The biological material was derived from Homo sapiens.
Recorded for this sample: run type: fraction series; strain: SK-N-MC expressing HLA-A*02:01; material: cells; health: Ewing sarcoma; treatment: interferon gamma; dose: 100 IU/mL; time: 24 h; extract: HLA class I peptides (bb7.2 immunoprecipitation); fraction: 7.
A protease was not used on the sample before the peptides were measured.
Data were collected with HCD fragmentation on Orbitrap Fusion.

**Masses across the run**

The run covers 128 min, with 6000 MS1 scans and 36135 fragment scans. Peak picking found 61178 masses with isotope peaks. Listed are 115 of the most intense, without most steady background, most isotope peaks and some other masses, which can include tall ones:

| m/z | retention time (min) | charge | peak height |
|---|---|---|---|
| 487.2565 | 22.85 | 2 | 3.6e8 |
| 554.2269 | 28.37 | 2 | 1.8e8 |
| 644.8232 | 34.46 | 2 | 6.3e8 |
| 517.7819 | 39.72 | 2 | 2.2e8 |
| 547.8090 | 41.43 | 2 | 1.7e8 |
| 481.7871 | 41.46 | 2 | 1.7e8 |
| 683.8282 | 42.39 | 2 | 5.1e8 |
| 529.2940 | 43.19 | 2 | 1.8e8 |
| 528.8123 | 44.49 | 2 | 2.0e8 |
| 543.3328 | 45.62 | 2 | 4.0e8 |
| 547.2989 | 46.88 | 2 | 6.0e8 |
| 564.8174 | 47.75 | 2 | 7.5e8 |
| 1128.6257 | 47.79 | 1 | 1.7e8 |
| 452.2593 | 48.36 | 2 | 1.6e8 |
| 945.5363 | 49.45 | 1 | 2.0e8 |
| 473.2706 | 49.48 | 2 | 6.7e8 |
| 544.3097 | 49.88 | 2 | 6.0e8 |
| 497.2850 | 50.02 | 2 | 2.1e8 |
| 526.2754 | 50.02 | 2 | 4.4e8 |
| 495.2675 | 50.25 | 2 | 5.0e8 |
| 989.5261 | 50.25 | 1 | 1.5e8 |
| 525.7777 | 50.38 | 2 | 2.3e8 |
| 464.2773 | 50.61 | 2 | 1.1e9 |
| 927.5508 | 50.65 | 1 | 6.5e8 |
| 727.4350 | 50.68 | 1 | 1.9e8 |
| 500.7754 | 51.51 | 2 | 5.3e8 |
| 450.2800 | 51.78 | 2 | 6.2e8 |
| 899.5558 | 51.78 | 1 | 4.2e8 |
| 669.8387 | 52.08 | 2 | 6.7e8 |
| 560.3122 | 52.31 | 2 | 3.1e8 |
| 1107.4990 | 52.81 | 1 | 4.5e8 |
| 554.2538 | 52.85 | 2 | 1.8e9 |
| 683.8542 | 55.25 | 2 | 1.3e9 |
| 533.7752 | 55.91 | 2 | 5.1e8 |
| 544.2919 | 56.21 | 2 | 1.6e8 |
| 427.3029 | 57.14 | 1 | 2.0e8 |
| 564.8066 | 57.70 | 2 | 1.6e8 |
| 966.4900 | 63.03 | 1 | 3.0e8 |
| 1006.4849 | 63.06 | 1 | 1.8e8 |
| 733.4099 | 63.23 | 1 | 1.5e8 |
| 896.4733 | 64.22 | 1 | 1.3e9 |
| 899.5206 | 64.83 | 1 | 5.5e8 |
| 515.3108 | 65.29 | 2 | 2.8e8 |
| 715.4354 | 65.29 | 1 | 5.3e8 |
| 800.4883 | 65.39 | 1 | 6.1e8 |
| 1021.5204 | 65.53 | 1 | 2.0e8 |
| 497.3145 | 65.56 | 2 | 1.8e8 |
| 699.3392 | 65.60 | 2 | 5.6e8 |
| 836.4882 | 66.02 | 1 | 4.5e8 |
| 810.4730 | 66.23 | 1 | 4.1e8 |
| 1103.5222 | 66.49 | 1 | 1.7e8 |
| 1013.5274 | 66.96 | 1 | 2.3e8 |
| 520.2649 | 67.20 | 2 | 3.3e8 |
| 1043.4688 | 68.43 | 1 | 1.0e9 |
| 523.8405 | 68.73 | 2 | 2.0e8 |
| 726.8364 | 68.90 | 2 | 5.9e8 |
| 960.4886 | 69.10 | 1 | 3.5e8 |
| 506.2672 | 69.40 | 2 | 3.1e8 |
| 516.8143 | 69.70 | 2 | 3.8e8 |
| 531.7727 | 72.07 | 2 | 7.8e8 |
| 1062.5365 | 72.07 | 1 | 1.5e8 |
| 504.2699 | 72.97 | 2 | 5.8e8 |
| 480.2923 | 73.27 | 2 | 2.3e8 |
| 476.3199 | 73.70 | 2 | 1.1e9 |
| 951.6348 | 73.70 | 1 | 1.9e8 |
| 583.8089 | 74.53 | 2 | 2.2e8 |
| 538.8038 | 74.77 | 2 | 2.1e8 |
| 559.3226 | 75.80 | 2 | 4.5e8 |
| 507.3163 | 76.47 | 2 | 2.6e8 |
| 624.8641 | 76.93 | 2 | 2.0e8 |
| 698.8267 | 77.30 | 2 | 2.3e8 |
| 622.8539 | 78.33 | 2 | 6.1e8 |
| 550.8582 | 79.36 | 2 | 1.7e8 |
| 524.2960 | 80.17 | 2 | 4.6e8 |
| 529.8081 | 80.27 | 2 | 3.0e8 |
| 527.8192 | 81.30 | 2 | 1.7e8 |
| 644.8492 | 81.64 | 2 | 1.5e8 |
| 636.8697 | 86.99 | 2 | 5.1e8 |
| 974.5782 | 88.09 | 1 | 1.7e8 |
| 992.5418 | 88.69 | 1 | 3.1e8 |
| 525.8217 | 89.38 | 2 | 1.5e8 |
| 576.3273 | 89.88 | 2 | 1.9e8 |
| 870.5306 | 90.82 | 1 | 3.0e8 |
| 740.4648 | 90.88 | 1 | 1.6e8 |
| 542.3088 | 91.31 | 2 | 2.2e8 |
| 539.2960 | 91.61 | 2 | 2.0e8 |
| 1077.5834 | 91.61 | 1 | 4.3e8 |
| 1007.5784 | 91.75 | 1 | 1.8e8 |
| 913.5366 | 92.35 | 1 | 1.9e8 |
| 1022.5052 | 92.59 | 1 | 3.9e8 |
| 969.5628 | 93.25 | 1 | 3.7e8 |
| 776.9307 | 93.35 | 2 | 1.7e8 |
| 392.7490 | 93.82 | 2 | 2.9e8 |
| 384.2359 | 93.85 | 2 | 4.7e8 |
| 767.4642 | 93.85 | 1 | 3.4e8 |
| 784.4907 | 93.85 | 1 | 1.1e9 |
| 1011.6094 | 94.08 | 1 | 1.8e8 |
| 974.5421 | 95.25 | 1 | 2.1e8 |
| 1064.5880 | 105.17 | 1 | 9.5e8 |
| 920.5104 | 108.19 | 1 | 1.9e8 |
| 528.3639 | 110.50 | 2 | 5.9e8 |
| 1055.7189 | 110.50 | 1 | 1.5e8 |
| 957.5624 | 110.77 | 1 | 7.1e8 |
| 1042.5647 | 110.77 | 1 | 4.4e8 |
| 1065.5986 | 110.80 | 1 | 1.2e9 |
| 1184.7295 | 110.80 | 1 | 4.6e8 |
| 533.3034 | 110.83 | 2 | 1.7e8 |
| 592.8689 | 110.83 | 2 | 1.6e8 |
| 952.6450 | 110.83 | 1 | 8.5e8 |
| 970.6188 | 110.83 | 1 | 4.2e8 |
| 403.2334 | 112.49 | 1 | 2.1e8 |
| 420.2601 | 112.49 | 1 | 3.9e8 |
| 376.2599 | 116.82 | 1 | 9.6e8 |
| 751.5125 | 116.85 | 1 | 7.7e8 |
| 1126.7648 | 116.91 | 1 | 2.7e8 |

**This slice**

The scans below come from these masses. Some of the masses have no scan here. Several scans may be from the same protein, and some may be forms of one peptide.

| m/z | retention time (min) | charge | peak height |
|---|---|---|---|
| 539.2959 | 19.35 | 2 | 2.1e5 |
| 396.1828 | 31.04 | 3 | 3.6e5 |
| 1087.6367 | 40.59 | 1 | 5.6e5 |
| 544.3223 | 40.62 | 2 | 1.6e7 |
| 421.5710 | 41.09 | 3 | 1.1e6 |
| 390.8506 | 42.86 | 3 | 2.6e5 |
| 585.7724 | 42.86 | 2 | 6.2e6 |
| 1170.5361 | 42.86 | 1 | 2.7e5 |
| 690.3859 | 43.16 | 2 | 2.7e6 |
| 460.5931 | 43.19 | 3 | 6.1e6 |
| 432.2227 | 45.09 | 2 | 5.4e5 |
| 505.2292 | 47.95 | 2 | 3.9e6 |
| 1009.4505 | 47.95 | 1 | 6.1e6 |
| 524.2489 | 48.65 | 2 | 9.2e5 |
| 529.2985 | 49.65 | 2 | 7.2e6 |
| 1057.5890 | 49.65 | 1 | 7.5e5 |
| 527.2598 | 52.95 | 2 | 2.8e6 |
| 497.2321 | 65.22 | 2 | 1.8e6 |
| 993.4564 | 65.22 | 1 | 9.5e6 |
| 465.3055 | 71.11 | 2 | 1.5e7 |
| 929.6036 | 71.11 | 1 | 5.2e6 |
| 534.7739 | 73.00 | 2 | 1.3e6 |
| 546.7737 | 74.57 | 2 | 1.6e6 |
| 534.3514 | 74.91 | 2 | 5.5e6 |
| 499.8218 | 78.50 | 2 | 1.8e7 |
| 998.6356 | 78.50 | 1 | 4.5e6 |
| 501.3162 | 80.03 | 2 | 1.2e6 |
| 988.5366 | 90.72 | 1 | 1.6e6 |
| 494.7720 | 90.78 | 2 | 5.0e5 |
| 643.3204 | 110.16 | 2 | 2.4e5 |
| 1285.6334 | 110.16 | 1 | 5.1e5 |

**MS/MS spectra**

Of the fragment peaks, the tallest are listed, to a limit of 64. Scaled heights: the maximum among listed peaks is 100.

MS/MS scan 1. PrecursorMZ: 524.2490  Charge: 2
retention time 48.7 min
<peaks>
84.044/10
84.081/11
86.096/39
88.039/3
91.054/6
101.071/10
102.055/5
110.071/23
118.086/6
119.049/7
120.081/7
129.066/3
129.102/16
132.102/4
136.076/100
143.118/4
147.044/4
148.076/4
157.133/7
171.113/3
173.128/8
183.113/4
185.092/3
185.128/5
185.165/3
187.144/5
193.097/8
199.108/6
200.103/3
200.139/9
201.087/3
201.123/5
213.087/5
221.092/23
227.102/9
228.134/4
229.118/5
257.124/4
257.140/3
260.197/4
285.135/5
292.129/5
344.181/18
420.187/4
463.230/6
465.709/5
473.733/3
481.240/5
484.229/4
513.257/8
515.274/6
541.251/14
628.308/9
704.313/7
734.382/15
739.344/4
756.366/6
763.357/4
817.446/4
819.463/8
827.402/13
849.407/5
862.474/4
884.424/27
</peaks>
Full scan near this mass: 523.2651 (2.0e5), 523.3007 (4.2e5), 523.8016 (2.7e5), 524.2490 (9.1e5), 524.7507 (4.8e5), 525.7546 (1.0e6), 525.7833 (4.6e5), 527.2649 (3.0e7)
Assignment: YGAQFHPEV
Reliability: 0.99
Marked peaks:
118.086,y1 +V
344.181,y3 +PE
481.240,y4 +H
628.308,y5 +F
756.366,y6 +Q
827.402,y7 +A
884.424,y8 +G
221.092,b2 +YG
292.129,b3 +A
420.187,b4 +Q
704.313,b6 +FH
465.709,b8++ +PE
229.118,y2-H2O
463.230,y4-H2O
739.344,y6-NH3
193.097,a2
129.066,int(GA)
199.108,int(PE-CO)
200.103,int(AQ)
227.102,int(PE)
257.124,int(GAQ)
257.140,int(FH-CO)
285.135,int(FH)
484.229,int(AQFH)
84.044,Imm-E-H2O
101.071,Imm-Q
102.055,Imm-E
110.071,Imm-H
120.081,Imm-F
136.076,Imm-Y

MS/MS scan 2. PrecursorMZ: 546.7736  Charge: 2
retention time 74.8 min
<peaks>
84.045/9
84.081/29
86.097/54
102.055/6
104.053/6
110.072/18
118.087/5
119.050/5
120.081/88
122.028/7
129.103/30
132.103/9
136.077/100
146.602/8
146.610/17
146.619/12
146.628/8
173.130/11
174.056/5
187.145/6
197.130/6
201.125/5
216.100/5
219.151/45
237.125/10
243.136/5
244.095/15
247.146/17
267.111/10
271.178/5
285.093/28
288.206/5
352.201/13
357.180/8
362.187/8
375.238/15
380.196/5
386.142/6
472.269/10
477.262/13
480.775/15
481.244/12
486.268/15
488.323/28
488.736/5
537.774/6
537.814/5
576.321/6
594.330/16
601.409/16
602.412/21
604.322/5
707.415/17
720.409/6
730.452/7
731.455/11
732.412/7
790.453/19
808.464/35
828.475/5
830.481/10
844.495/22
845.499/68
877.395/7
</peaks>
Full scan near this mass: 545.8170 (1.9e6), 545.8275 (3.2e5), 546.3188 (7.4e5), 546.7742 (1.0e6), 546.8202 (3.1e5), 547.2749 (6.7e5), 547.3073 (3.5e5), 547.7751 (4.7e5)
Assignment: TLHELLTYC
Reliability: 0.99
Marked peaks:
122.028,y1 +C
285.093,y2 +Y
386.142,y3 +T
352.201,b3 +TLH
481.244,b4 +E
594.330,b5 +L
707.415,b6 +L
808.464,b7 +T
486.268,b8++ +Y
197.130,b2-H2O
576.321,b5-H2O
790.453,b7-H2O
477.262,b8-H2O++
187.145,a2
537.774,precursor-H2O++
362.187,int(LHE-H2O)
380.196,int(LHE)
84.045,Imm-E-H2O
86.097,Imm-L/I
102.055,Imm-E
110.072,Imm-H
136.077,Imm-Y
Likely interfering peptide: FVNEIISRI [z=2] - y1 132.103, b2 247.146, y2 288.206, y3 375.238, y4 488.323, y5 601.409, y6 730.452, y7 844.495

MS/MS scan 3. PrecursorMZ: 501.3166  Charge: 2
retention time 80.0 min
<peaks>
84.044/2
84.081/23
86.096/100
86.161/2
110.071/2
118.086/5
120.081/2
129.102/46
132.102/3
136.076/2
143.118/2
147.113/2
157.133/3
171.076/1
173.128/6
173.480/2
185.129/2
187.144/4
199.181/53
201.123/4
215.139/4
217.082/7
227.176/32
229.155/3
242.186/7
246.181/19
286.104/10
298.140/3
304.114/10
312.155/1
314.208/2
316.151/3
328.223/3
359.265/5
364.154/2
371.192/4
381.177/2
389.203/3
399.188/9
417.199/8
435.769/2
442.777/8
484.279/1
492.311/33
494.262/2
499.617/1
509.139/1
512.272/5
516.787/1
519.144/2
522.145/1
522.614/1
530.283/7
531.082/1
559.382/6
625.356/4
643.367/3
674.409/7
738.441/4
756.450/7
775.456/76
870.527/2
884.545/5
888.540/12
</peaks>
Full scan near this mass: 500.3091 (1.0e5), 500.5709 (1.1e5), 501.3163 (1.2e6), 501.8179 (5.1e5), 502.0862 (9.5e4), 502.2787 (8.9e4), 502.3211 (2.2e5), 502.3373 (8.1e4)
Assignment: LLTDSLLKV
Reliability: 0.99
Marked peaks:
118.086,y1 +V
246.181,y2 +K
359.265,y3 +L
559.382,y5 +SL
674.409,y6 +D
775.456,y7 +T
888.540,y8 +L
227.176,b2 +LL
328.223,b3 +T
530.283,b5 +DS
643.367,b6 +L
756.450,b7 +L
884.545,b8 +K
442.777,b8++
229.155,y2-NH3
870.527,y8-H2O
435.769,y8-H2O++
512.272,b5-H2O
625.356,b6-H2O
738.441,b7-H2O
199.181,a2
492.311,precursor-H2O++
173.128,int(SL-CO)
187.144,int(LT-CO)
201.123,int(SL)
215.139,int(LT)
217.082,int(TD)
242.186,int(LK)
286.104,int(TDS-H2O)
298.140,int(DSL-H2O)
304.114,int(TDS)
314.208,int(SLL)
316.151,int(DSL)
417.199,int(LTDS)
84.081,Imm-K-NH3
86.096,Imm-L/I

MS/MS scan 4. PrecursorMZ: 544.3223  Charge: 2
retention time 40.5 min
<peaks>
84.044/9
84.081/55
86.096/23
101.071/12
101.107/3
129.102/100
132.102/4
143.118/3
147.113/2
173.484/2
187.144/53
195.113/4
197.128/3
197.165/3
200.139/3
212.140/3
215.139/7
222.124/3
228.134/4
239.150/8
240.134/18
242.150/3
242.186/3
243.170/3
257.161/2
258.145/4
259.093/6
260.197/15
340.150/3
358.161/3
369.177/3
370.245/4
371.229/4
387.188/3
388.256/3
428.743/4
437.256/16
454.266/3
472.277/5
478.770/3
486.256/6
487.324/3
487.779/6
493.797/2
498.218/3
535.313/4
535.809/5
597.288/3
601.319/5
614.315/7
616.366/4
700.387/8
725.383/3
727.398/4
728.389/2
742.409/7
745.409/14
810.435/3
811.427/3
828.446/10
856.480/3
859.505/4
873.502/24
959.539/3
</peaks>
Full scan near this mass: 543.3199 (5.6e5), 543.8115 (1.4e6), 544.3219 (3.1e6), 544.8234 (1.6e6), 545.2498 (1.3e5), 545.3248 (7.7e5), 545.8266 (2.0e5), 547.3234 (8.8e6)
Assignment: TLKEEVQKL
Reliability: 0.99
Marked peaks:
132.102,y1 +L
260.197,y2 +K
388.256,y3 +Q
487.324,y4 +V
616.366,y5 +E
745.409,y6 +E
873.502,y7 +K
437.256,y7++
493.797,y8++ +L
215.139,b2 +TL
472.277,b4 +KE
601.319,b5 +E
700.387,b6 +V
828.446,b7 +Q
478.770,b8++ +K
242.186,y2-H2O
243.170,y2-NH3
370.245,y3-H2O
371.229,y3-NH3
727.398,y6-H2O
728.389,y6-NH3
856.480,y7-NH3
428.743,y7-NH3++
197.128,b2-H2O
454.266,b4-H2O
810.435,b7-H2O
811.427,b7-NH3
187.144,a2
535.313,precursor-H2O++
535.809,precursor-NH3++
200.139,int(VQ-CO)
228.134,int(VQ)
240.134,int(KE-H2O)
257.161,int(QK)
258.145,int(KE)
259.093,int(EE)
340.150,int(EEV-H2O)
358.161,int(EEV)
369.177,int(KEE-H2O)
387.188,int(KEE)
486.256,int(KEEV)
84.044,Imm-E-H2O
84.081,Imm-K-NH3
86.096,Imm-L/I
101.071,Imm-Q
101.107,Imm-K

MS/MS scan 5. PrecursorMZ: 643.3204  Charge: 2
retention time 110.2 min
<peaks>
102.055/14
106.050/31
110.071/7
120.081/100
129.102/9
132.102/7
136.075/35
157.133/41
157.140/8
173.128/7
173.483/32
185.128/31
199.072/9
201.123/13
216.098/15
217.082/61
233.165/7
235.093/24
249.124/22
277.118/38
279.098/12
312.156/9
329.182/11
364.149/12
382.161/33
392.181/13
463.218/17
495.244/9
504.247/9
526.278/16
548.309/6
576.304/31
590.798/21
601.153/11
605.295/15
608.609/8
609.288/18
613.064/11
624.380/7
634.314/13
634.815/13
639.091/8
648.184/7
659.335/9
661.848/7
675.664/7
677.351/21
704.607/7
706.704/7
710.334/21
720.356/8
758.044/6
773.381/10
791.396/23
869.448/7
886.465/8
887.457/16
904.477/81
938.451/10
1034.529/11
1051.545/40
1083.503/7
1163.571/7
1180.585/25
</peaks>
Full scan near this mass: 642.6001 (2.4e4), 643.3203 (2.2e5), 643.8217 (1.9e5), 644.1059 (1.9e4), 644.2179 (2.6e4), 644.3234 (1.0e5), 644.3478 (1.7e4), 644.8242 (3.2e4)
Assignment: ALYDLTNIFES
Reliability: 0.99
Marked peaks:
106.050,y1 +S
235.093,y2 +E
382.161,y3 +F
495.244,y4 +I
609.288,y5 +N
710.334,y6 +T
938.451,y8 +DL
185.128,b2 +AL
463.218,b4 +YD
576.304,b5 +L
677.351,b6 +T
791.396,b7 +N
904.477,b8 +I
1051.545,b9 +F
1180.585,b10 +E
217.082,y2-H2O
364.149,y3-H2O
1083.503,y9-H2O
659.335,b6-H2O
773.381,b7-H2O
886.465,b8-H2O
887.457,b8-NH3
1034.529,b9-NH3
1163.571,b10-NH3
157.133,a2
548.309,a5
634.314,precursor-H2O++
216.098,int(TN)
249.124,int(FE-CO)
277.118,int(FE)
279.098,int(YD)
329.182,int(LTN)
392.181,int(LYD)
504.247,int(NIFE)
102.055,Imm-E
120.081,Imm-F
136.075,Imm-Y
634.815,precursor-H2O++ iso1

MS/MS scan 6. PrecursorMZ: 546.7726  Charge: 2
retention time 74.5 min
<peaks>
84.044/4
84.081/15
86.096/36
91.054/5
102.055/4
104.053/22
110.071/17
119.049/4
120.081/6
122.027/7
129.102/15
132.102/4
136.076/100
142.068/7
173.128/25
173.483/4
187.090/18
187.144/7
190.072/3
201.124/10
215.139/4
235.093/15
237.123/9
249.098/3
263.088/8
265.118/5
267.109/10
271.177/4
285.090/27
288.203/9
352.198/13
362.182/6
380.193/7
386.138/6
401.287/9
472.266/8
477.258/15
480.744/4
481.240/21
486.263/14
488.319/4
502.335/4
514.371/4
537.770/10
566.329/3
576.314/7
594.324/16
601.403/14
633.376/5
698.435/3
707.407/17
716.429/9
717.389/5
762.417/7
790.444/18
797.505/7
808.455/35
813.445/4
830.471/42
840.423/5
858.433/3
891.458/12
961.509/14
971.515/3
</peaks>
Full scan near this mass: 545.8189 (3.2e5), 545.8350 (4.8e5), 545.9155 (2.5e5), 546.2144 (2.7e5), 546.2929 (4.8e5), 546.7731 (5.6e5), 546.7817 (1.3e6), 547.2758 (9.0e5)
Same precursor as scan 2 and at about the same time. Recurring here: that scan's b4, b5, b6, b7, b8++, y1, y2 and y3.
Assignment: TLHELLTYC
Reliability: 0.99
Marked peaks:
122.027,y1 +C
285.090,y2 +Y
386.138,y3 +T
215.139,b2 +TL
352.198,b3 +H
481.240,b4 +E
594.324,b5 +L
707.407,b6 +L
808.455,b7 +T
971.515,b8 +Y
486.263,b8++
576.314,b5-H2O
790.444,b7-H2O
477.258,b8-H2O++
187.144,a2
566.329,a5
537.770,precursor-H2O++
237.123,int(TY-CO)
249.098,int(HE-H2O)
265.118,int(TY)
267.109,int(HE)
362.182,int(LHE-H2O)
380.193,int(LHE)
84.044,Imm-E-H2O
86.096,Imm-L/I
102.055,Imm-E
110.071,Imm-H
136.076,Imm-Y
Likely interfering peptide: MMNDSILRL [z=2] - y1 132.102, b2 263.088, y2 288.203, y3 401.287, y4 514.371, y5 601.403, y6 716.429, y7 830.471, y8 961.509

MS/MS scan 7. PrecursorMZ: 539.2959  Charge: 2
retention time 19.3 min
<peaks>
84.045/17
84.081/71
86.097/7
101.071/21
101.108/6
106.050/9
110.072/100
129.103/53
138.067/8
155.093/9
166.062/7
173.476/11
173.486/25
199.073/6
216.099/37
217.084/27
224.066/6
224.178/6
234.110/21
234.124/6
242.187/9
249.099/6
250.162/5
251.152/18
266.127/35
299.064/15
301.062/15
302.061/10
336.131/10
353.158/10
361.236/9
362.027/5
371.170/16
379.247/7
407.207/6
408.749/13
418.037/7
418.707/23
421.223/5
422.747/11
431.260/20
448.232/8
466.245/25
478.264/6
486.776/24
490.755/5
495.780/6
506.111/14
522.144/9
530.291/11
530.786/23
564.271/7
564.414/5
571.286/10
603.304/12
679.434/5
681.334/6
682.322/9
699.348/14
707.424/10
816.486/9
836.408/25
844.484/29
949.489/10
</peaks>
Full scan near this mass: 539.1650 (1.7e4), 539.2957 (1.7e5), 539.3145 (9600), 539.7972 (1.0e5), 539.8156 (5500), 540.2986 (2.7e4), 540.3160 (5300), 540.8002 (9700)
Assignment: KLHQSLHQS
Reliability: 0.99
Marked peaks:
106.050,y1 +S
234.110,y2 +Q
371.170,y3 +H
571.286,y5 +SL
699.348,y6 +Q
836.408,y7 +H
418.707,y7++
949.489,y8 +L
242.187,b2 +KL
379.247,b3 +H
707.424,b6 +QSL
844.484,b7 +H
422.747,b7++
486.776,b8++ +Q
216.099,y2-H2O
217.084,y2-NH3
353.158,y3-H2O
466.245,y4-H2O
681.334,y6-H2O
682.322,y6-NH3
224.178,b2-H2O
361.236,b3-H2O
478.264,b8-NH3++
101.108,a1
679.434,a6
816.486,a7
530.291,precursor-H2O++
530.786,precursor-NH3++
251.152,int(LH)
266.127,int(HQ)
84.045,Imm-Q-NH3
84.081,Imm-K-NH3
86.097,Imm-L/I
101.071,Imm-Q
110.072,Imm-H

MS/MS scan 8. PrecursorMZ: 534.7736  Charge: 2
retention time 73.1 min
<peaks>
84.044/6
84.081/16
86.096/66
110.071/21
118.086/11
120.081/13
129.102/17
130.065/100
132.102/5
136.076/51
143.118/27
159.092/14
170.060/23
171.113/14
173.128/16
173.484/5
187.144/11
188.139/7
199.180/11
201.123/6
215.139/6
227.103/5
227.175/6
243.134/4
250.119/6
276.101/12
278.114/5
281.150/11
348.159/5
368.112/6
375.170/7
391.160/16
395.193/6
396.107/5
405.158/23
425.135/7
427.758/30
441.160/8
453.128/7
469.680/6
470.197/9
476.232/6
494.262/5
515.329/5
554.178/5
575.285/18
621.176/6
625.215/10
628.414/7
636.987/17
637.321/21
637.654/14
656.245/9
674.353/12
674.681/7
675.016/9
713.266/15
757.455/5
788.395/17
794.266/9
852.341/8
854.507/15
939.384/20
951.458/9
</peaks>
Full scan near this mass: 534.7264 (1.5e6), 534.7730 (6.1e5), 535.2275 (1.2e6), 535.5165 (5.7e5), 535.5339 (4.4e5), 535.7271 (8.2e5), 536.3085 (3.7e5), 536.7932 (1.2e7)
Assignment: SIM(ox)QVVNYV
Reliability: 0.99
Marked peaks:
118.086,y1 +V
281.150,y2 +Y
395.193,y3 +N
494.262,y4 +V
201.123,b2 +SI
348.159,b3 +M(ox)
575.285,b5 +QV
674.353,b6 +V
788.395,b7 +N
951.458,b8 +Y
173.128,a2
375.170,int(M(ox)QV)
84.044,Imm-Q-NH3
86.096,Imm-L/I
136.076,Imm-Y
Likely interfering peptide: TLPELVQRL [z=2] - y1 132.102, b2 215.139, y4 515.329, y5 628.414, y6 757.455, y7 854.507

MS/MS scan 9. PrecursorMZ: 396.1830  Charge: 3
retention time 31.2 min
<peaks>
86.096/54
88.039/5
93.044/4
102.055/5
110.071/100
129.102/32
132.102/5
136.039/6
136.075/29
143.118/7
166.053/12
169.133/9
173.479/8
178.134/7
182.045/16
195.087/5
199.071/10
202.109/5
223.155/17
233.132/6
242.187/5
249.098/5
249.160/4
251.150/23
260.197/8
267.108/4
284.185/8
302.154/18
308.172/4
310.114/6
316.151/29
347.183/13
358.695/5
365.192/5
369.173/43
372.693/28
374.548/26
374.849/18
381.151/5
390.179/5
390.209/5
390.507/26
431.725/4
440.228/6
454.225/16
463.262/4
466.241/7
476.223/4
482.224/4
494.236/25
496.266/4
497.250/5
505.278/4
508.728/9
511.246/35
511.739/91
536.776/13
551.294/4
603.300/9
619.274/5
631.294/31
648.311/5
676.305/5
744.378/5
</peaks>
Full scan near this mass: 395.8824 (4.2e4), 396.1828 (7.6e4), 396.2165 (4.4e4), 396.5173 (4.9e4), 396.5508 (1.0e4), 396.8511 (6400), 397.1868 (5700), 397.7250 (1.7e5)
Assignment: HLNEHLYNM(ox)
Reliability: 0.99
Marked peaks:
166.053,y1 +M(ox)
251.150,b2 +HL
365.192,b3 +N
494.236,b4 +E
631.294,b5 +H
316.151,b5++
744.378,b6 +L
372.693,b6++
454.225,b7++ +Y
511.246,b8++ +N
347.183,b3-H2O
476.223,b4-H2O
223.155,a2
466.241,a4
603.300,a5
374.849,precursor-CH4SO+++
390.179,precursor-H2O+++
390.507,precursor-NH3+++
249.098,int(EH-H2O)
267.108,int(EH)
381.151,int(NEH)
86.096,Imm-L/I
102.055,Imm-E
110.071,Imm-H
136.075,Imm-Y

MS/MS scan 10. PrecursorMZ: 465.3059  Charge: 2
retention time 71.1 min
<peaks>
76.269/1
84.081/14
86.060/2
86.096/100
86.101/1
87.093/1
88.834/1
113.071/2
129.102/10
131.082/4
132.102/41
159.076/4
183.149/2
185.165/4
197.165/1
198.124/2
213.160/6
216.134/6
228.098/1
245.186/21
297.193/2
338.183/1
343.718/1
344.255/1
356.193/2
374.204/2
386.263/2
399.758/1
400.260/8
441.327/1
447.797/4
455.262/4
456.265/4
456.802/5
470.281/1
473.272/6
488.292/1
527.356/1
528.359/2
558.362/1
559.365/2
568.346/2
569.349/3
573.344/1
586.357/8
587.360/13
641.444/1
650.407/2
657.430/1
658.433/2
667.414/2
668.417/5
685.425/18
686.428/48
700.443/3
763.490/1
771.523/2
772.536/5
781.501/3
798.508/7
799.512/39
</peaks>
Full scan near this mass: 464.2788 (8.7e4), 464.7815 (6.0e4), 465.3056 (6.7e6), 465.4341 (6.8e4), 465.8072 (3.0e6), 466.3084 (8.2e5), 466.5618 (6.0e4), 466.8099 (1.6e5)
Assignment: GTSKVLVLL
Reliability: 0.99
Marked peaks:
132.102,y1 +L
245.186,y2 +L
344.255,y3 +V
159.076,b2 +GT
374.204,b4 +SK
473.272,b5 +V
586.357,b6 +L
685.425,b7 +V
798.508,b8 +L
399.758,b8++
228.098,b3-H2O
356.193,b4-H2O
455.262,b5-H2O
568.346,b6-H2O
667.414,b7-H2O
131.082,a2
558.362,a6
657.430,a7
185.165,int(VL-CO)
198.124,int(SK-H2O)
213.160,int(VL)
216.134,int(SK)
84.081,Imm-K-NH3
86.096,Imm-L/I

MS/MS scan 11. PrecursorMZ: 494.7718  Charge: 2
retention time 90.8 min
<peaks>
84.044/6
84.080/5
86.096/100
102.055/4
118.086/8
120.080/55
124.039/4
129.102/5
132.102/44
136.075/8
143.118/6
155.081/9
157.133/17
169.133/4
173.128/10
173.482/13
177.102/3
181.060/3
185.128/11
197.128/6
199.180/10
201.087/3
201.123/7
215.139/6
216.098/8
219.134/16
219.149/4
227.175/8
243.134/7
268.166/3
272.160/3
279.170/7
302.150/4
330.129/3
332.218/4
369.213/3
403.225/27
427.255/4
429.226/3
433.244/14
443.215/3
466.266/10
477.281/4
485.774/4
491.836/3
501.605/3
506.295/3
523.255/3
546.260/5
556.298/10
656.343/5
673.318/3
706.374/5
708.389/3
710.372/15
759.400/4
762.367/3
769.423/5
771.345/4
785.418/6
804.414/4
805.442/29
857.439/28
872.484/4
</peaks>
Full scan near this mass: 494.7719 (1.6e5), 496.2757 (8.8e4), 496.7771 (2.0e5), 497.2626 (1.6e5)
Assignment: LLAEEPGFL
Reliability: 0.98
Marked peaks:
132.102,y1 +L
279.170,y2 +F
433.244,y4 +PG
762.367,y7 +AEE
227.175,b2 +LL
427.255,b4 +AE
556.298,b5 +E
710.372,b7 +PG
857.439,b8 +F
673.318,y6-H2O
199.180,a2
155.081,int(PG)
157.133,int(LA-CO)
185.128,int(LA)
201.087,int(AE)
302.150,int(PGF)
330.129,int(AEE)
443.215,int(LAEE)
84.044,Imm-E-H2O
86.096,Imm-L/I
102.055,Imm-E
120.080,Imm-F

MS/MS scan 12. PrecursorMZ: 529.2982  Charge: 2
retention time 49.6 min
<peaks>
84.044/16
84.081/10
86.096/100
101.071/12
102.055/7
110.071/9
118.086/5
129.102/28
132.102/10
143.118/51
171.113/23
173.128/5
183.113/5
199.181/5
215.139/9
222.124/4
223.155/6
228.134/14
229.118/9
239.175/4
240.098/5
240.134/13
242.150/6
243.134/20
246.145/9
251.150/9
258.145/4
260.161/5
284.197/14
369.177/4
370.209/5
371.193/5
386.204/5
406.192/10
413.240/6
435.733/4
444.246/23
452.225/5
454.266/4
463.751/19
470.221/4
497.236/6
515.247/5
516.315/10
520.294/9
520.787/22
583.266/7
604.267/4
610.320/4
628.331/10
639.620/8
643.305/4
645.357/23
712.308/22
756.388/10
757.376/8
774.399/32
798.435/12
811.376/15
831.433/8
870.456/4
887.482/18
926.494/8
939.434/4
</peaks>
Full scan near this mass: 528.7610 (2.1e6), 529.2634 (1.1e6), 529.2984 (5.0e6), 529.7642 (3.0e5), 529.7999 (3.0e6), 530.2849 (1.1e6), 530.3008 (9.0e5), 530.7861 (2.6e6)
Assignment: GLLEEKQQL
Reliability: 0.99
Marked peaks:
132.102,y1 +L
260.161,y2 +Q
516.315,y4 +KQ
645.357,y5 +E
774.399,y6 +E
887.482,y7 +L
444.246,y7++
171.113,b2 +GL
284.197,b3 +L
413.240,b4 +E
798.435,b7 +EKQ
926.494,b8 +Q
463.751,b8++
242.150,y2-H2O
243.134,y2-NH3
370.209,y3-H2O
371.193,y3-NH3
628.331,y5-NH3
756.388,y6-H2O
757.376,y6-NH3
870.456,y7-NH3
435.733,y7-NH3++
143.118,a2
520.294,precursor-H2O++
520.787,precursor-NH3++
240.134,int(EK-H2O)
258.145,int(EK)
386.204,int(EKQ)
515.247,int(EEKQ)
84.044,Imm-E-H2O
84.081,Imm-K-NH3
86.096,Imm-L/I
101.071,Imm-Q
102.055,Imm-E
Likely interfering peptide: HLSNMEVQV [z=2] - y1 118.086, y2 246.145, b2 251.150, b4 452.225, b5 583.266, b6 712.308, b7 811.376, b8 939.434

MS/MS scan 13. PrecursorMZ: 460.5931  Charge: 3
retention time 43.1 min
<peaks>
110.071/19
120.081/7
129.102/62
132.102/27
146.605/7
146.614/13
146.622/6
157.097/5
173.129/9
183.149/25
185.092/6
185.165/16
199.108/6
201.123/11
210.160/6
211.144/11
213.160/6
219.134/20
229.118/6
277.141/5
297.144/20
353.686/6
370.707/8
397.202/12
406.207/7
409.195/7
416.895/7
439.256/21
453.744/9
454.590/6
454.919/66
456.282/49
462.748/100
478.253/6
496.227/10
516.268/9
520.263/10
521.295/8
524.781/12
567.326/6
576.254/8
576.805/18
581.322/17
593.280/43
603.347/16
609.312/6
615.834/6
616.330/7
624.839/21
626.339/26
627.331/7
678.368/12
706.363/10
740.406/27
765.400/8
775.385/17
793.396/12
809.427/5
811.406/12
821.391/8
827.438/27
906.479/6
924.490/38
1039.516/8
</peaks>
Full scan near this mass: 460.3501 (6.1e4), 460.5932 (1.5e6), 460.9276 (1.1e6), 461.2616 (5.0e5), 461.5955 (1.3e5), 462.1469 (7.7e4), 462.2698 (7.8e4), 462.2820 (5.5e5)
Assignment: KVLDPSHRDISL
Reliability: 0.99
Marked peaks:
132.102,y1 +L
219.134,y2 +S
603.347,y5 +RDI
740.406,y6 +H
370.707,y6++
827.438,y7 +S
924.490,y8 +P
462.748,y8++
1039.516,y9 +D
520.263,y9++
576.805,y10++ +L
626.339,y11++ +V
456.282,b4
524.781,b9++
581.322,b10++ +I
624.839,b11++ +S
201.123,y2-H2O
809.427,y7-H2O
906.479,y8-H2O
453.744,y8-H2O++
210.160,b2-H2O
211.144,b2-NH3
439.256,b4-NH3
516.268,b9-NH3++
615.834,b11-H2O++
616.330,b11-NH3++
454.590,precursor-H2O+++
454.919,precursor-NH3+++
157.097,int(PS-CO)
185.092,int(PS)
185.165,int(VL-CO)
213.160,int(VL)
229.118,int(LD)
409.195,int(HRD)
478.253,int(PSHR)
496.227,int(SHRD)
593.280,int(PSHRD)
706.363,int(PSHRDI)
110.071,Imm-H

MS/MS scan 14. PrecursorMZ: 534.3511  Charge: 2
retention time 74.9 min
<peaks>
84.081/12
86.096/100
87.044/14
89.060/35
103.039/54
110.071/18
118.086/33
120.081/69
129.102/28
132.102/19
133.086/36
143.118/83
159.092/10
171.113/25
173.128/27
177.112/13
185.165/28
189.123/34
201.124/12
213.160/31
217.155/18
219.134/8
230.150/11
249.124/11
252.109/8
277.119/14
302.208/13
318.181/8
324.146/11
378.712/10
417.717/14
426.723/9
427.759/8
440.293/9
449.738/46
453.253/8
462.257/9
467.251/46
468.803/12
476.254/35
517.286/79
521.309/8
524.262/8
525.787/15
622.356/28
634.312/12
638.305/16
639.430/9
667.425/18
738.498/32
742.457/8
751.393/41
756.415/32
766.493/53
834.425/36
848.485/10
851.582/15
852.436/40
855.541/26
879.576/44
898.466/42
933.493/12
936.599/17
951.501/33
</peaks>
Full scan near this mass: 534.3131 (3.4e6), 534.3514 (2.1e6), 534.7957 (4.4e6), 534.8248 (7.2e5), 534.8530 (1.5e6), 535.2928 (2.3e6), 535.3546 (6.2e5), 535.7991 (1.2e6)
Assignment: VLLRQGVLGI
Reliability: 0.99
Marked peaks:
132.102,y1 +I
189.123,y2 +G
302.208,y3 +L
742.457,y7
855.541,y8 +L
213.160,b2 +VL
667.425,b6
766.493,b7 +V
879.576,b8 +L
440.293,b8++
936.599,b9 +G
468.803,b9++
171.113,y2-H2O
185.165,a2
639.430,a6
738.498,a7
851.582,a8
86.096,Imm-L/I
Likely interfering peptide: SLWHNITVV [z=2] - y1 118.086, b2 201.124, y2 217.155, b4 524.262, b5 638.305, b6 751.393, b7 852.436, b8 951.501

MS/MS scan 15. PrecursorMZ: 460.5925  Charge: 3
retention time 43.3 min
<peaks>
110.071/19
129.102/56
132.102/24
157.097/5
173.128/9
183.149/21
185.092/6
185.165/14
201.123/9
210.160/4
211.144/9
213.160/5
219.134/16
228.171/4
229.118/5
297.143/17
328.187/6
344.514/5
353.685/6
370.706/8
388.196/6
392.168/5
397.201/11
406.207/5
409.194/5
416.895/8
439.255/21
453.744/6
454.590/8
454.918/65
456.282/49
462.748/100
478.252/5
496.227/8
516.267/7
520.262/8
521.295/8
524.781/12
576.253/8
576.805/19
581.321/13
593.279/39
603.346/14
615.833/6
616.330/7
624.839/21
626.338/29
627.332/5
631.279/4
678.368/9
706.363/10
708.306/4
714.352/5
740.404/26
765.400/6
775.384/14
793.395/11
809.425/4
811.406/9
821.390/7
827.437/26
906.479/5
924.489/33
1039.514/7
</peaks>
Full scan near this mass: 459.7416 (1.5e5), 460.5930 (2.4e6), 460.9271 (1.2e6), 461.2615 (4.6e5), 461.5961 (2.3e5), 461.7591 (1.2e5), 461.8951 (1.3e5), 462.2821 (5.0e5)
Same precursor as scan 13 and at about the same time. The peaks in common include scan 13's y6++, y7, y8, y8++, y9, y9++, y10++ and y11++.
Assignment: KVLDPSHRDISL
Reliability: 0.99
Marked peaks:
132.102,y1 +L
219.134,y2 +S
603.346,y5 +RDI
740.404,y6 +H
370.706,y6++
827.437,y7 +S
924.489,y8 +P
462.748,y8++
1039.514,y9 +D
520.262,y9++
576.805,y10++ +L
626.338,y11++ +V
228.171,b2 +KV
456.282,b4 +LD
524.781,b9++
581.321,b10++ +I
624.839,b11++ +S
201.123,y2-H2O
809.425,y7-H2O
906.479,y8-H2O
453.744,y8-H2O++
210.160,b2-H2O
211.144,b2-NH3
439.255,b4-NH3
516.267,b9-NH3++
615.833,b11-H2O++
616.330,b11-NH3++
454.590,precursor-H2O+++
454.918,precursor-NH3+++
157.097,int(PS-CO)
185.092,int(PS)
185.165,int(VL-CO)
213.160,int(VL)
229.118,int(LD)
328.187,int(VLD)
409.194,int(HRD)
478.252,int(PSHR)
496.227,int(SHRD)
593.279,int(PSHRD)
706.363,int(PSHRDI)
110.071,Imm-H

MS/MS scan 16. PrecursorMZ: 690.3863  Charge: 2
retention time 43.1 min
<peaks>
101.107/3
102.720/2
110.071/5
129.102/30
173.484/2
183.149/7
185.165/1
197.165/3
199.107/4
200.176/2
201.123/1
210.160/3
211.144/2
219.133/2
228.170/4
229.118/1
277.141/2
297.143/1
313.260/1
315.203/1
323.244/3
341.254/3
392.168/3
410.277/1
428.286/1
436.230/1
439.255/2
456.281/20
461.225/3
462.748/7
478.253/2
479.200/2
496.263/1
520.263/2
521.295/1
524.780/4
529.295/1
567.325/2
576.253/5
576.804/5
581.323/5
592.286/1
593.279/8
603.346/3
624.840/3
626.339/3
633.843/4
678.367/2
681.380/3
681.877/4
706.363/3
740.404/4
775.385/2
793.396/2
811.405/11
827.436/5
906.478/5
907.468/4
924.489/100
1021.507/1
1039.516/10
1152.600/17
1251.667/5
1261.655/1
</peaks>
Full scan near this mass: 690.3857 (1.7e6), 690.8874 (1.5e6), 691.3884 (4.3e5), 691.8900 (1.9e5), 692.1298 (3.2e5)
The same neutral mass as scan 13, at another charge and at about the same time. The peaks in common include that scan's y6, y7, y8, y8++, y9, y9++, y10++ and y11++.
Assignment: KVLDPSHRDISL
Reliability: 0.99
Marked peaks:
219.133,y2 +SL
603.346,y5 +RDI
740.404,y6 +H
827.436,y7 +S
924.489,y8 +P
462.748,y8++
1039.516,y9 +D
520.263,y9++
1152.600,y10 +L
576.804,y10++
1251.667,y11 +V
626.339,y11++
228.170,b2 +KV
341.254,b3 +L
456.281,b4 +D
524.780,b9++
581.323,b10++ +I
624.840,b11++ +S
201.123,y2-H2O
906.478,y8-H2O
907.468,y8-NH3
1021.507,y9-H2O
210.160,b2-H2O
211.144,b2-NH3
323.244,b3-H2O
439.255,b4-NH3
101.107,a1
200.176,a2
313.260,a3
428.286,a4
681.380,precursor-H2O++
681.877,precursor-NH3++
229.118,int(LD)
478.253,int(PSHR)
593.279,int(PSHRD)
706.363,int(PSHRDI)
110.071,Imm-H

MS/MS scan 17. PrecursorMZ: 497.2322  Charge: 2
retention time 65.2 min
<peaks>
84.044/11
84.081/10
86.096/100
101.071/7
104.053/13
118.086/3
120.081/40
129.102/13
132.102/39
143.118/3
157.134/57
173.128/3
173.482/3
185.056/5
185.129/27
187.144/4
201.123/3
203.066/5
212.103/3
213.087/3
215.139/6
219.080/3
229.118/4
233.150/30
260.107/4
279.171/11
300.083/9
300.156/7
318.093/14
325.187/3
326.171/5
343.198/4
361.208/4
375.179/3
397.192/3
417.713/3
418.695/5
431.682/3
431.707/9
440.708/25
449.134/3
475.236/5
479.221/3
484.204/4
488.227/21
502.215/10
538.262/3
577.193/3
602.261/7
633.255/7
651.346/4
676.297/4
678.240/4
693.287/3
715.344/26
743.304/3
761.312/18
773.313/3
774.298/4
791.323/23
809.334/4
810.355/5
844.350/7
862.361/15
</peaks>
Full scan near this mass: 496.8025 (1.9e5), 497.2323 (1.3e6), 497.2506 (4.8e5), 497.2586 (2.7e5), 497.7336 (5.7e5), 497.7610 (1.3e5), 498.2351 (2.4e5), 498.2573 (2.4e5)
Assignment: ALDSDMQTL
Reliability: 0.99
Marked peaks:
132.102,y1 +L
233.150,y2 +T
361.208,y3 +Q
809.334,y7
185.129,b2 +AL
300.156,b3 +D
502.215,b5 +SD
633.255,b6 +M
761.312,b7 +Q
862.361,b8 +T
215.139,y2-H2O
343.198,y3-H2O
676.297,y6-H2O
791.323,y7-H2O
484.204,b5-H2O
743.304,b7-H2O
844.350,b8-H2O
157.134,a2
488.227,precursor-H2O++
185.056,int(DS-H2O)
201.123,int(LD-CO)
203.066,int(DS)
229.118,int(LD)
260.107,int(MQ)
300.083,int(DSD-H2O)
318.093,int(DSD)
449.134,int(DSDM)
84.044,Imm-Q-NH3
86.096,Imm-L/I
101.071,Imm-Q
104.053,Imm-M

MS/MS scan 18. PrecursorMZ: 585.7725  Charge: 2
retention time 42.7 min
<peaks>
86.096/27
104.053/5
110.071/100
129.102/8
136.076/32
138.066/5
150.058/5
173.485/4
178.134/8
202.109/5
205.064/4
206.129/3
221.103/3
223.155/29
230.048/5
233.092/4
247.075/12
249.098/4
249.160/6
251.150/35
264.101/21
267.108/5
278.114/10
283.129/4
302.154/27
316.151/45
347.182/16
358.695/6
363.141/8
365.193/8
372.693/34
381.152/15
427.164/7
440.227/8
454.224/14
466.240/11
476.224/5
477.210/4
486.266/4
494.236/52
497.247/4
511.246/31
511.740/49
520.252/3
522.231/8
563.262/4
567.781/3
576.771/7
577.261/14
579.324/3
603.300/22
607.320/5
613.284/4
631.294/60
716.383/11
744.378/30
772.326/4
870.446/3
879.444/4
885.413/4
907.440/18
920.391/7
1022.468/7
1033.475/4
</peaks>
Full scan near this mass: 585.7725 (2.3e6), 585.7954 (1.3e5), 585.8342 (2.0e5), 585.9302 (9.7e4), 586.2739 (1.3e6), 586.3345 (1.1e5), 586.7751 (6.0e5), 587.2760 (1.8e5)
Compared with scan 9, this peptide measures about 16.00 Da lighter. Recurring here: scan 9's b3, b4, b5, b5++, b6, b6++, b7++ and b8++. Moved by the same mass: that scan's y1 to 150.058.
Assignment: HLNEHLYNM
Reliability: 0.99
Marked peaks:
150.058,y1 +M
264.101,y2 +N
427.164,y3 +Y
920.391,y7
1033.475,y8 +L
251.150,b2 +HL
365.193,b3 +N
494.236,b4 +E
631.294,b5 +H
316.151,b5++
744.378,b6 +L
372.693,b6++
907.440,b7 +Y
454.224,b7++
511.246,b8++ +N
247.075,y2-NH3
347.182,b3-H2O
476.224,b4-H2O
477.210,b4-NH3
613.284,b5-H2O
223.155,a2
466.240,a4
603.300,a5
716.383,a6
879.444,a7
576.771,precursor-H2O++
577.261,precursor-NH3++
249.098,int(EH-H2O)
267.108,int(EH)
278.114,int(YN)
363.141,int(NEH-H2O)
381.152,int(NEH)
86.096,Imm-L/I
104.053,Imm-M
110.071,Imm-H
136.076,Imm-Y

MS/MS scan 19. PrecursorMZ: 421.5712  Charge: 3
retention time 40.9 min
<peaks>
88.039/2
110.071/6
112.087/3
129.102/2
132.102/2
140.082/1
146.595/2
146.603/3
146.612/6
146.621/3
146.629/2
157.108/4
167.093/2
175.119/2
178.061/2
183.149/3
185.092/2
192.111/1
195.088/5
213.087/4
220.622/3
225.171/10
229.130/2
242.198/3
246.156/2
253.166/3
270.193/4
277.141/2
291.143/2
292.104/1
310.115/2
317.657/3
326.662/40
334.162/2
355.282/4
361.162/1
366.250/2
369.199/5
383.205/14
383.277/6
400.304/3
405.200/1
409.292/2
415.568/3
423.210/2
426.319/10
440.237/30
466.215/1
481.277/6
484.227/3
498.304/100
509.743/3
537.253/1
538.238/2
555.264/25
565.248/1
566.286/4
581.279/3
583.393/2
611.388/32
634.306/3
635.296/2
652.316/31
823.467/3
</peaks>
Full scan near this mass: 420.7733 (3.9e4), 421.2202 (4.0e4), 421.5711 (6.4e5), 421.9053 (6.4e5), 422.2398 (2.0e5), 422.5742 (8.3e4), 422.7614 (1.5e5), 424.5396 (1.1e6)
Assignment: RILDIPDGHRA
Reliability: 0.99
Marked peaks:
246.156,y2 +RA
192.111,y3++ +H
440.237,y4 +G
220.622,y4++
555.264,y5 +D
652.316,y6 +P
326.662,y6++
383.205,y7++ +I
270.193,b2 +RI
383.277,b3 +L
498.304,b4 +D
611.388,b5 +I
823.467,b7 +PD
229.130,y2-NH3
423.210,y4-NH3
537.253,y5-H2O
538.238,y5-NH3
634.306,y6-H2O
635.296,y6-NH3
317.657,y6-H2O++
253.166,b2-NH3
366.250,b3-NH3
481.277,b4-NH3
242.198,a2
355.282,a3
583.393,a5
415.568,precursor-H2O+++
167.093,int(GH-CO)
185.092,int(PD-CO)
195.088,int(GH)
213.087,int(PD)
310.115,int(DGH)
466.215,int(DGHR)
88.039,Imm-D
110.071,Imm-H
112.087,Imm-R-NH3

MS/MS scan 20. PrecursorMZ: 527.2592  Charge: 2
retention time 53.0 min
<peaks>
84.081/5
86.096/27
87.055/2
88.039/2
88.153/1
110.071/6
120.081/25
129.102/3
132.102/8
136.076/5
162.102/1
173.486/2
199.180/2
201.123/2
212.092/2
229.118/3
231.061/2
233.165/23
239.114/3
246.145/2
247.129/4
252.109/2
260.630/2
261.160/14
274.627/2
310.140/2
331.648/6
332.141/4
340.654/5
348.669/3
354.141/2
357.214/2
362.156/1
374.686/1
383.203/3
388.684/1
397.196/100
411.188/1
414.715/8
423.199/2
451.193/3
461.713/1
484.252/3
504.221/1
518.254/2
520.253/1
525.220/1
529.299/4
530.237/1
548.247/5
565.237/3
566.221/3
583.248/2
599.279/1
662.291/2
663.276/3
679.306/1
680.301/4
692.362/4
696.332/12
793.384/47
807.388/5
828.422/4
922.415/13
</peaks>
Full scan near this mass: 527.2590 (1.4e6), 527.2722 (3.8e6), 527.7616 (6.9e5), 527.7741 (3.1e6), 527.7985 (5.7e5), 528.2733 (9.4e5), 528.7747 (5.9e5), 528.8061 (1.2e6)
Assignment: KLDTAYDDL
Reliability: 0.99
Marked peaks:
132.102,y1 +L
247.129,y2 +D
362.156,y3 +D
525.220,y4 +Y
357.214,b3 +KLD
529.299,b5 +TA
692.362,b6 +Y
807.388,b7 +D
922.415,b8 +D
461.713,b8++
229.118,y2-H2O
518.254,precursor-H2O++
84.081,Imm-K-NH3
86.096,Imm-L/I
88.039,Imm-D
136.076,Imm-Y

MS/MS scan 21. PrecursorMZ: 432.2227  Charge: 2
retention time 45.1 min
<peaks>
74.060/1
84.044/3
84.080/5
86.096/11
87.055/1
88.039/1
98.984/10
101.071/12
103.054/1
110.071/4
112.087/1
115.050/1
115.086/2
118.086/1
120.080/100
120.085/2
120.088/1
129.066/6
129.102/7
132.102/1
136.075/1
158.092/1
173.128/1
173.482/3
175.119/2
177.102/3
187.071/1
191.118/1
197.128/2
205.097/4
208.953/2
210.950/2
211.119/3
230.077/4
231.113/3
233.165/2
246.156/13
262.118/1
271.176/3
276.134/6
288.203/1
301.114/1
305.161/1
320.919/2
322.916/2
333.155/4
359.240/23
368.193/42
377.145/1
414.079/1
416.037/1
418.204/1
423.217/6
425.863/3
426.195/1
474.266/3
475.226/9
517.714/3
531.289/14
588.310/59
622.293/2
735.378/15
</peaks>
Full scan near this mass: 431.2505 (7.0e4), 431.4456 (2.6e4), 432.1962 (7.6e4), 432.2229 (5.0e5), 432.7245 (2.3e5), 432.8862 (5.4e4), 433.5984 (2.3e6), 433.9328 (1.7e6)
Assignment: GAFGGDARL
Reliability: 0.99
Marked peaks:
132.102,y1 +L
288.203,y2 +R
359.240,y3 +A
474.266,y4 +D
531.289,y5 +G
588.310,y6 +G
735.378,y7 +F
368.193,y7++
129.066,b2 +GA
276.134,b3 +F
333.155,b4 +G
271.176,y2-NH3
101.071,a2
305.161,a4
423.217,precursor-H2O++
87.055,int(GG-CO)
115.050,int(GG)
177.102,int(FG-CO)
187.071,int(DA)
205.097,int(FG)
230.077,int(GGD)
262.118,int(FGG)
301.114,int(GGDA)
377.145,int(FGGD)
86.096,Imm-L/I
88.039,Imm-D
112.087,Imm-R-NH3
120.080,Imm-F

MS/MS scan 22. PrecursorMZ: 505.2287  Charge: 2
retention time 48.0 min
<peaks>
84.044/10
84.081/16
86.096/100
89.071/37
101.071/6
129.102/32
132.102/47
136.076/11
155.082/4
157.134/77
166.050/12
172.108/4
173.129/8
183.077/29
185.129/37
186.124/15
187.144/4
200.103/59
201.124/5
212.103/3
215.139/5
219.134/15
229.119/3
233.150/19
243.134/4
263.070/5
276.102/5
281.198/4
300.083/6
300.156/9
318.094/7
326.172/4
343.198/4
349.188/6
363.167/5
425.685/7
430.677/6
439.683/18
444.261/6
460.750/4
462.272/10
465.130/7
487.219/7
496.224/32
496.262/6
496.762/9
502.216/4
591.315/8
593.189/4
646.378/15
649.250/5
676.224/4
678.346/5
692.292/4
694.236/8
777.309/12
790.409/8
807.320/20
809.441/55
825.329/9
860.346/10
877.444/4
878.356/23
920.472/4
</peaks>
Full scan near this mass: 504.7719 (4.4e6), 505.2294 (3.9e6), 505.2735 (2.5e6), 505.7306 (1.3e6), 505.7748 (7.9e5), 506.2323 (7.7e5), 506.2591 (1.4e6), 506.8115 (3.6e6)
Relative to scan 17, this peptide measures about 15.99 Da heavier. The peaks in common include scan 17's b2, b3, b5, y1 and y2. Moved by the same mass: that scan's b6 to 649.250, b7 to 777.309, b8 to 878.356, y7 to 825.329.
Assignment: ALDSDM(ox)QTL
Reliability: 0.99
Marked peaks:
132.102,y1 +L
233.150,y2 +T
825.329,y7
185.129,b2 +AL
300.156,b3 +D
502.216,b5 +SD
649.250,b6 +M(ox)
777.309,b7 +Q
878.356,b8 +T
215.139,y2-H2O
343.198,y3-H2O
692.292,y6-H2O
807.320,y7-H2O
860.346,b8-H2O
157.134,a2
496.224,precursor-H2O++
201.124,int(LD-CO)
229.119,int(LD)
263.070,int(DM(ox))
276.102,int(M(ox)Q)
300.083,int(DSD-H2O)
318.094,int(DSD)
465.130,int(DSDM(ox))
84.044,Imm-Q-NH3
86.096,Imm-L/I
101.071,Imm-Q
Likely interfering peptide: AQYGKLESL [z=2] - b2 200.103, y2 219.134, b3 363.167, y6 646.378, b7 790.409, y7 809.441, b8 877.444

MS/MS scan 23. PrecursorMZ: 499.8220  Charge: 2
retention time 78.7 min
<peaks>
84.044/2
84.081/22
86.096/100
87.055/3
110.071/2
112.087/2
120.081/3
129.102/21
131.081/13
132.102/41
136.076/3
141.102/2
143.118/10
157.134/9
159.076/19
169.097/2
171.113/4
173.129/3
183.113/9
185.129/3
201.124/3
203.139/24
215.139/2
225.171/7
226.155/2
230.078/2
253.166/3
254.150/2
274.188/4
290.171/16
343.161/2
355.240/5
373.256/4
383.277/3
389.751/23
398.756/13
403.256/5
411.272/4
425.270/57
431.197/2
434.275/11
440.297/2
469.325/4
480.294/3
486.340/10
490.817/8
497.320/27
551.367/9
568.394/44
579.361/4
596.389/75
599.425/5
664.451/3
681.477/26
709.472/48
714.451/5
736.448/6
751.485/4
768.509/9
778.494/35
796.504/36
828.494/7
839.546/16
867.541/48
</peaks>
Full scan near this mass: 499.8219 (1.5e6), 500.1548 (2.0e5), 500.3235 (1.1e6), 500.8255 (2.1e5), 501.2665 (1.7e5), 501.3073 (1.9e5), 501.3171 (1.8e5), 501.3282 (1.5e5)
Assignment: RILGGVISAI
Reliability: 0.99
Marked peaks:
132.102,y1 +I
203.139,y2 +A
290.171,y3 +S
403.256,y4 +I
383.277,b3 +RIL
440.297,b4 +G
497.320,b5 +G
596.389,b6 +V
709.472,b7 +I
355.240,b7++
796.504,b8 +S
398.756,b8++
867.541,b9 +A
434.275,b9++
185.129,y2-H2O
253.166,b2-NH3
480.294,b5-NH3
579.361,b6-NH3
778.494,b8-H2O
389.751,b8-H2O++
425.270,b9-H2O++
469.325,a5
568.394,a6
681.477,a7
768.509,a8
839.546,a9
490.817,precursor-H2O++
131.081,int(SA-CO)
143.118,int(LG-CO)
159.076,int(SA)
171.113,int(LG)
173.129,int(IS-CO)
183.113,int(IS-H2O)
201.124,int(IS)
86.096,Imm-L/I
112.087,Imm-R-NH3

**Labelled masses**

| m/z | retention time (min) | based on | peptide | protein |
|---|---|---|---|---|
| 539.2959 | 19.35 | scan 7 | KLHQSLHQS | ZBTB11 |
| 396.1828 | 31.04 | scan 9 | HLNEHLYNM(ox) | CAPNS1 |
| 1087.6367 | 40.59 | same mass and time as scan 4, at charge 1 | TLKEEVQKL | NDC80 |
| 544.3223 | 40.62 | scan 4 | TLKEEVQKL | NDC80 |
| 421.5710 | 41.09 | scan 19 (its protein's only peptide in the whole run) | RILDIPDGHRA | FAM117A (rests on one peptide) |
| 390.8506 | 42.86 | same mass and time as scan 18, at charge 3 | HLNEHLYNM | CAPNS1 |
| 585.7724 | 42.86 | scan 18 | HLNEHLYNM | CAPNS1 |
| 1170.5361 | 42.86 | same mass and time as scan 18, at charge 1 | HLNEHLYNM | CAPNS1 |
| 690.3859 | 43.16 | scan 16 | KVLDPSHRDISL | JAK1 |
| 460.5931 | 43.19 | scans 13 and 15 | KVLDPSHRDISL | JAK1 |
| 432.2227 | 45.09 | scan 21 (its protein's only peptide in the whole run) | GAFGGDARL | PARG (rests on one peptide) |
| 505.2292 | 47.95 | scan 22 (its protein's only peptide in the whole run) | ALDSDM(ox)QTL | VPS51 (rests on one peptide) |
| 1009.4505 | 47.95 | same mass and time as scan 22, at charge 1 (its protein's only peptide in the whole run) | ALDSDM(ox)QTL | VPS51 (rests on one peptide) |
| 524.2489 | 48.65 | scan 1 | YGAQFHPEV | GMPS |
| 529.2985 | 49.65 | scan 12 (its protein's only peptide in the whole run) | GLLEEKQQL | UBR1 (rests on one peptide) |
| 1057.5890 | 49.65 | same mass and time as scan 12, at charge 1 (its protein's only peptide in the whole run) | GLLEEKQQL | UBR1 (rests on one peptide) |
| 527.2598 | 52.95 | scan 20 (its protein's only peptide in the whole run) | KLDTAYDDL | CTSC (rests on one peptide) |
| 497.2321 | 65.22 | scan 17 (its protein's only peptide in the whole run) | ALDSDMQTL | VPS51 (rests on one peptide) |
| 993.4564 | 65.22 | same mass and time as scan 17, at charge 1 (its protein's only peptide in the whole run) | ALDSDMQTL | VPS51 (rests on one peptide) |
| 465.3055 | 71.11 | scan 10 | GTSKVLVLL | GMPS |
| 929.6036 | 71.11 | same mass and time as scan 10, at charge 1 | GTSKVLVLL | GMPS |
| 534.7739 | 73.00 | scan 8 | SIM(ox)QVVNYV | ZBTB11 |
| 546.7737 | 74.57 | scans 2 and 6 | TLHELLTYC | JAK1 |
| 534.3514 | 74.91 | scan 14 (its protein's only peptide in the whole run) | VLLRQGVLGI | RPS3 (rests on one peptide) |
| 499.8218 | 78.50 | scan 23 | RILGGVISAI | CAPNS1 |
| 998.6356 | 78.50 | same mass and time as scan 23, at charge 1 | RILGGVISAI | CAPNS1 |
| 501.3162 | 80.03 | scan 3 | LLTDSLLKV | CEP350 |
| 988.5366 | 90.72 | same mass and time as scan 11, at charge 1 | LLAEEPGFL | WDR46 |
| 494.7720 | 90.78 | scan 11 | LLAEEPGFL | WDR46 |
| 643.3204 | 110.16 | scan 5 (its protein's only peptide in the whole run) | ALYDLTNIFES | UBE2H (rests on one peptide) |
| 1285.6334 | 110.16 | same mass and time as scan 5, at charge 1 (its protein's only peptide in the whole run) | ALYDLTNIFES | UBE2H (rests on one peptide) |

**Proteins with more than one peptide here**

- Scans 1 and 10: 2 peptides of GMP synthase [glutamine-hydrolyzing] (GMPS, P49915). These scans cover residues 185-193 and 235-243 of its 693 residues.
- Scans 2, 6, 13, 15 and 16: 2 peptides of Tyrosine-protein kinase JAK1 (JAK1, P23458). These scans cover residues 622-633 and 1070-1078 of its 1154 residues.
- Scans 7 and 8: 2 peptides of Zinc finger and BTB domain-containing protein 11 (ZBTB11, O95625). These scans cover residues 695-703 and 1015-1023 of its 1053 residues.
- Scans 9, 18 and 23: 2 peptides of Calpain small subunit 1 (CAPNS1, P04632). These scans cover residues 60-69 and 204-212 of its 268 residues.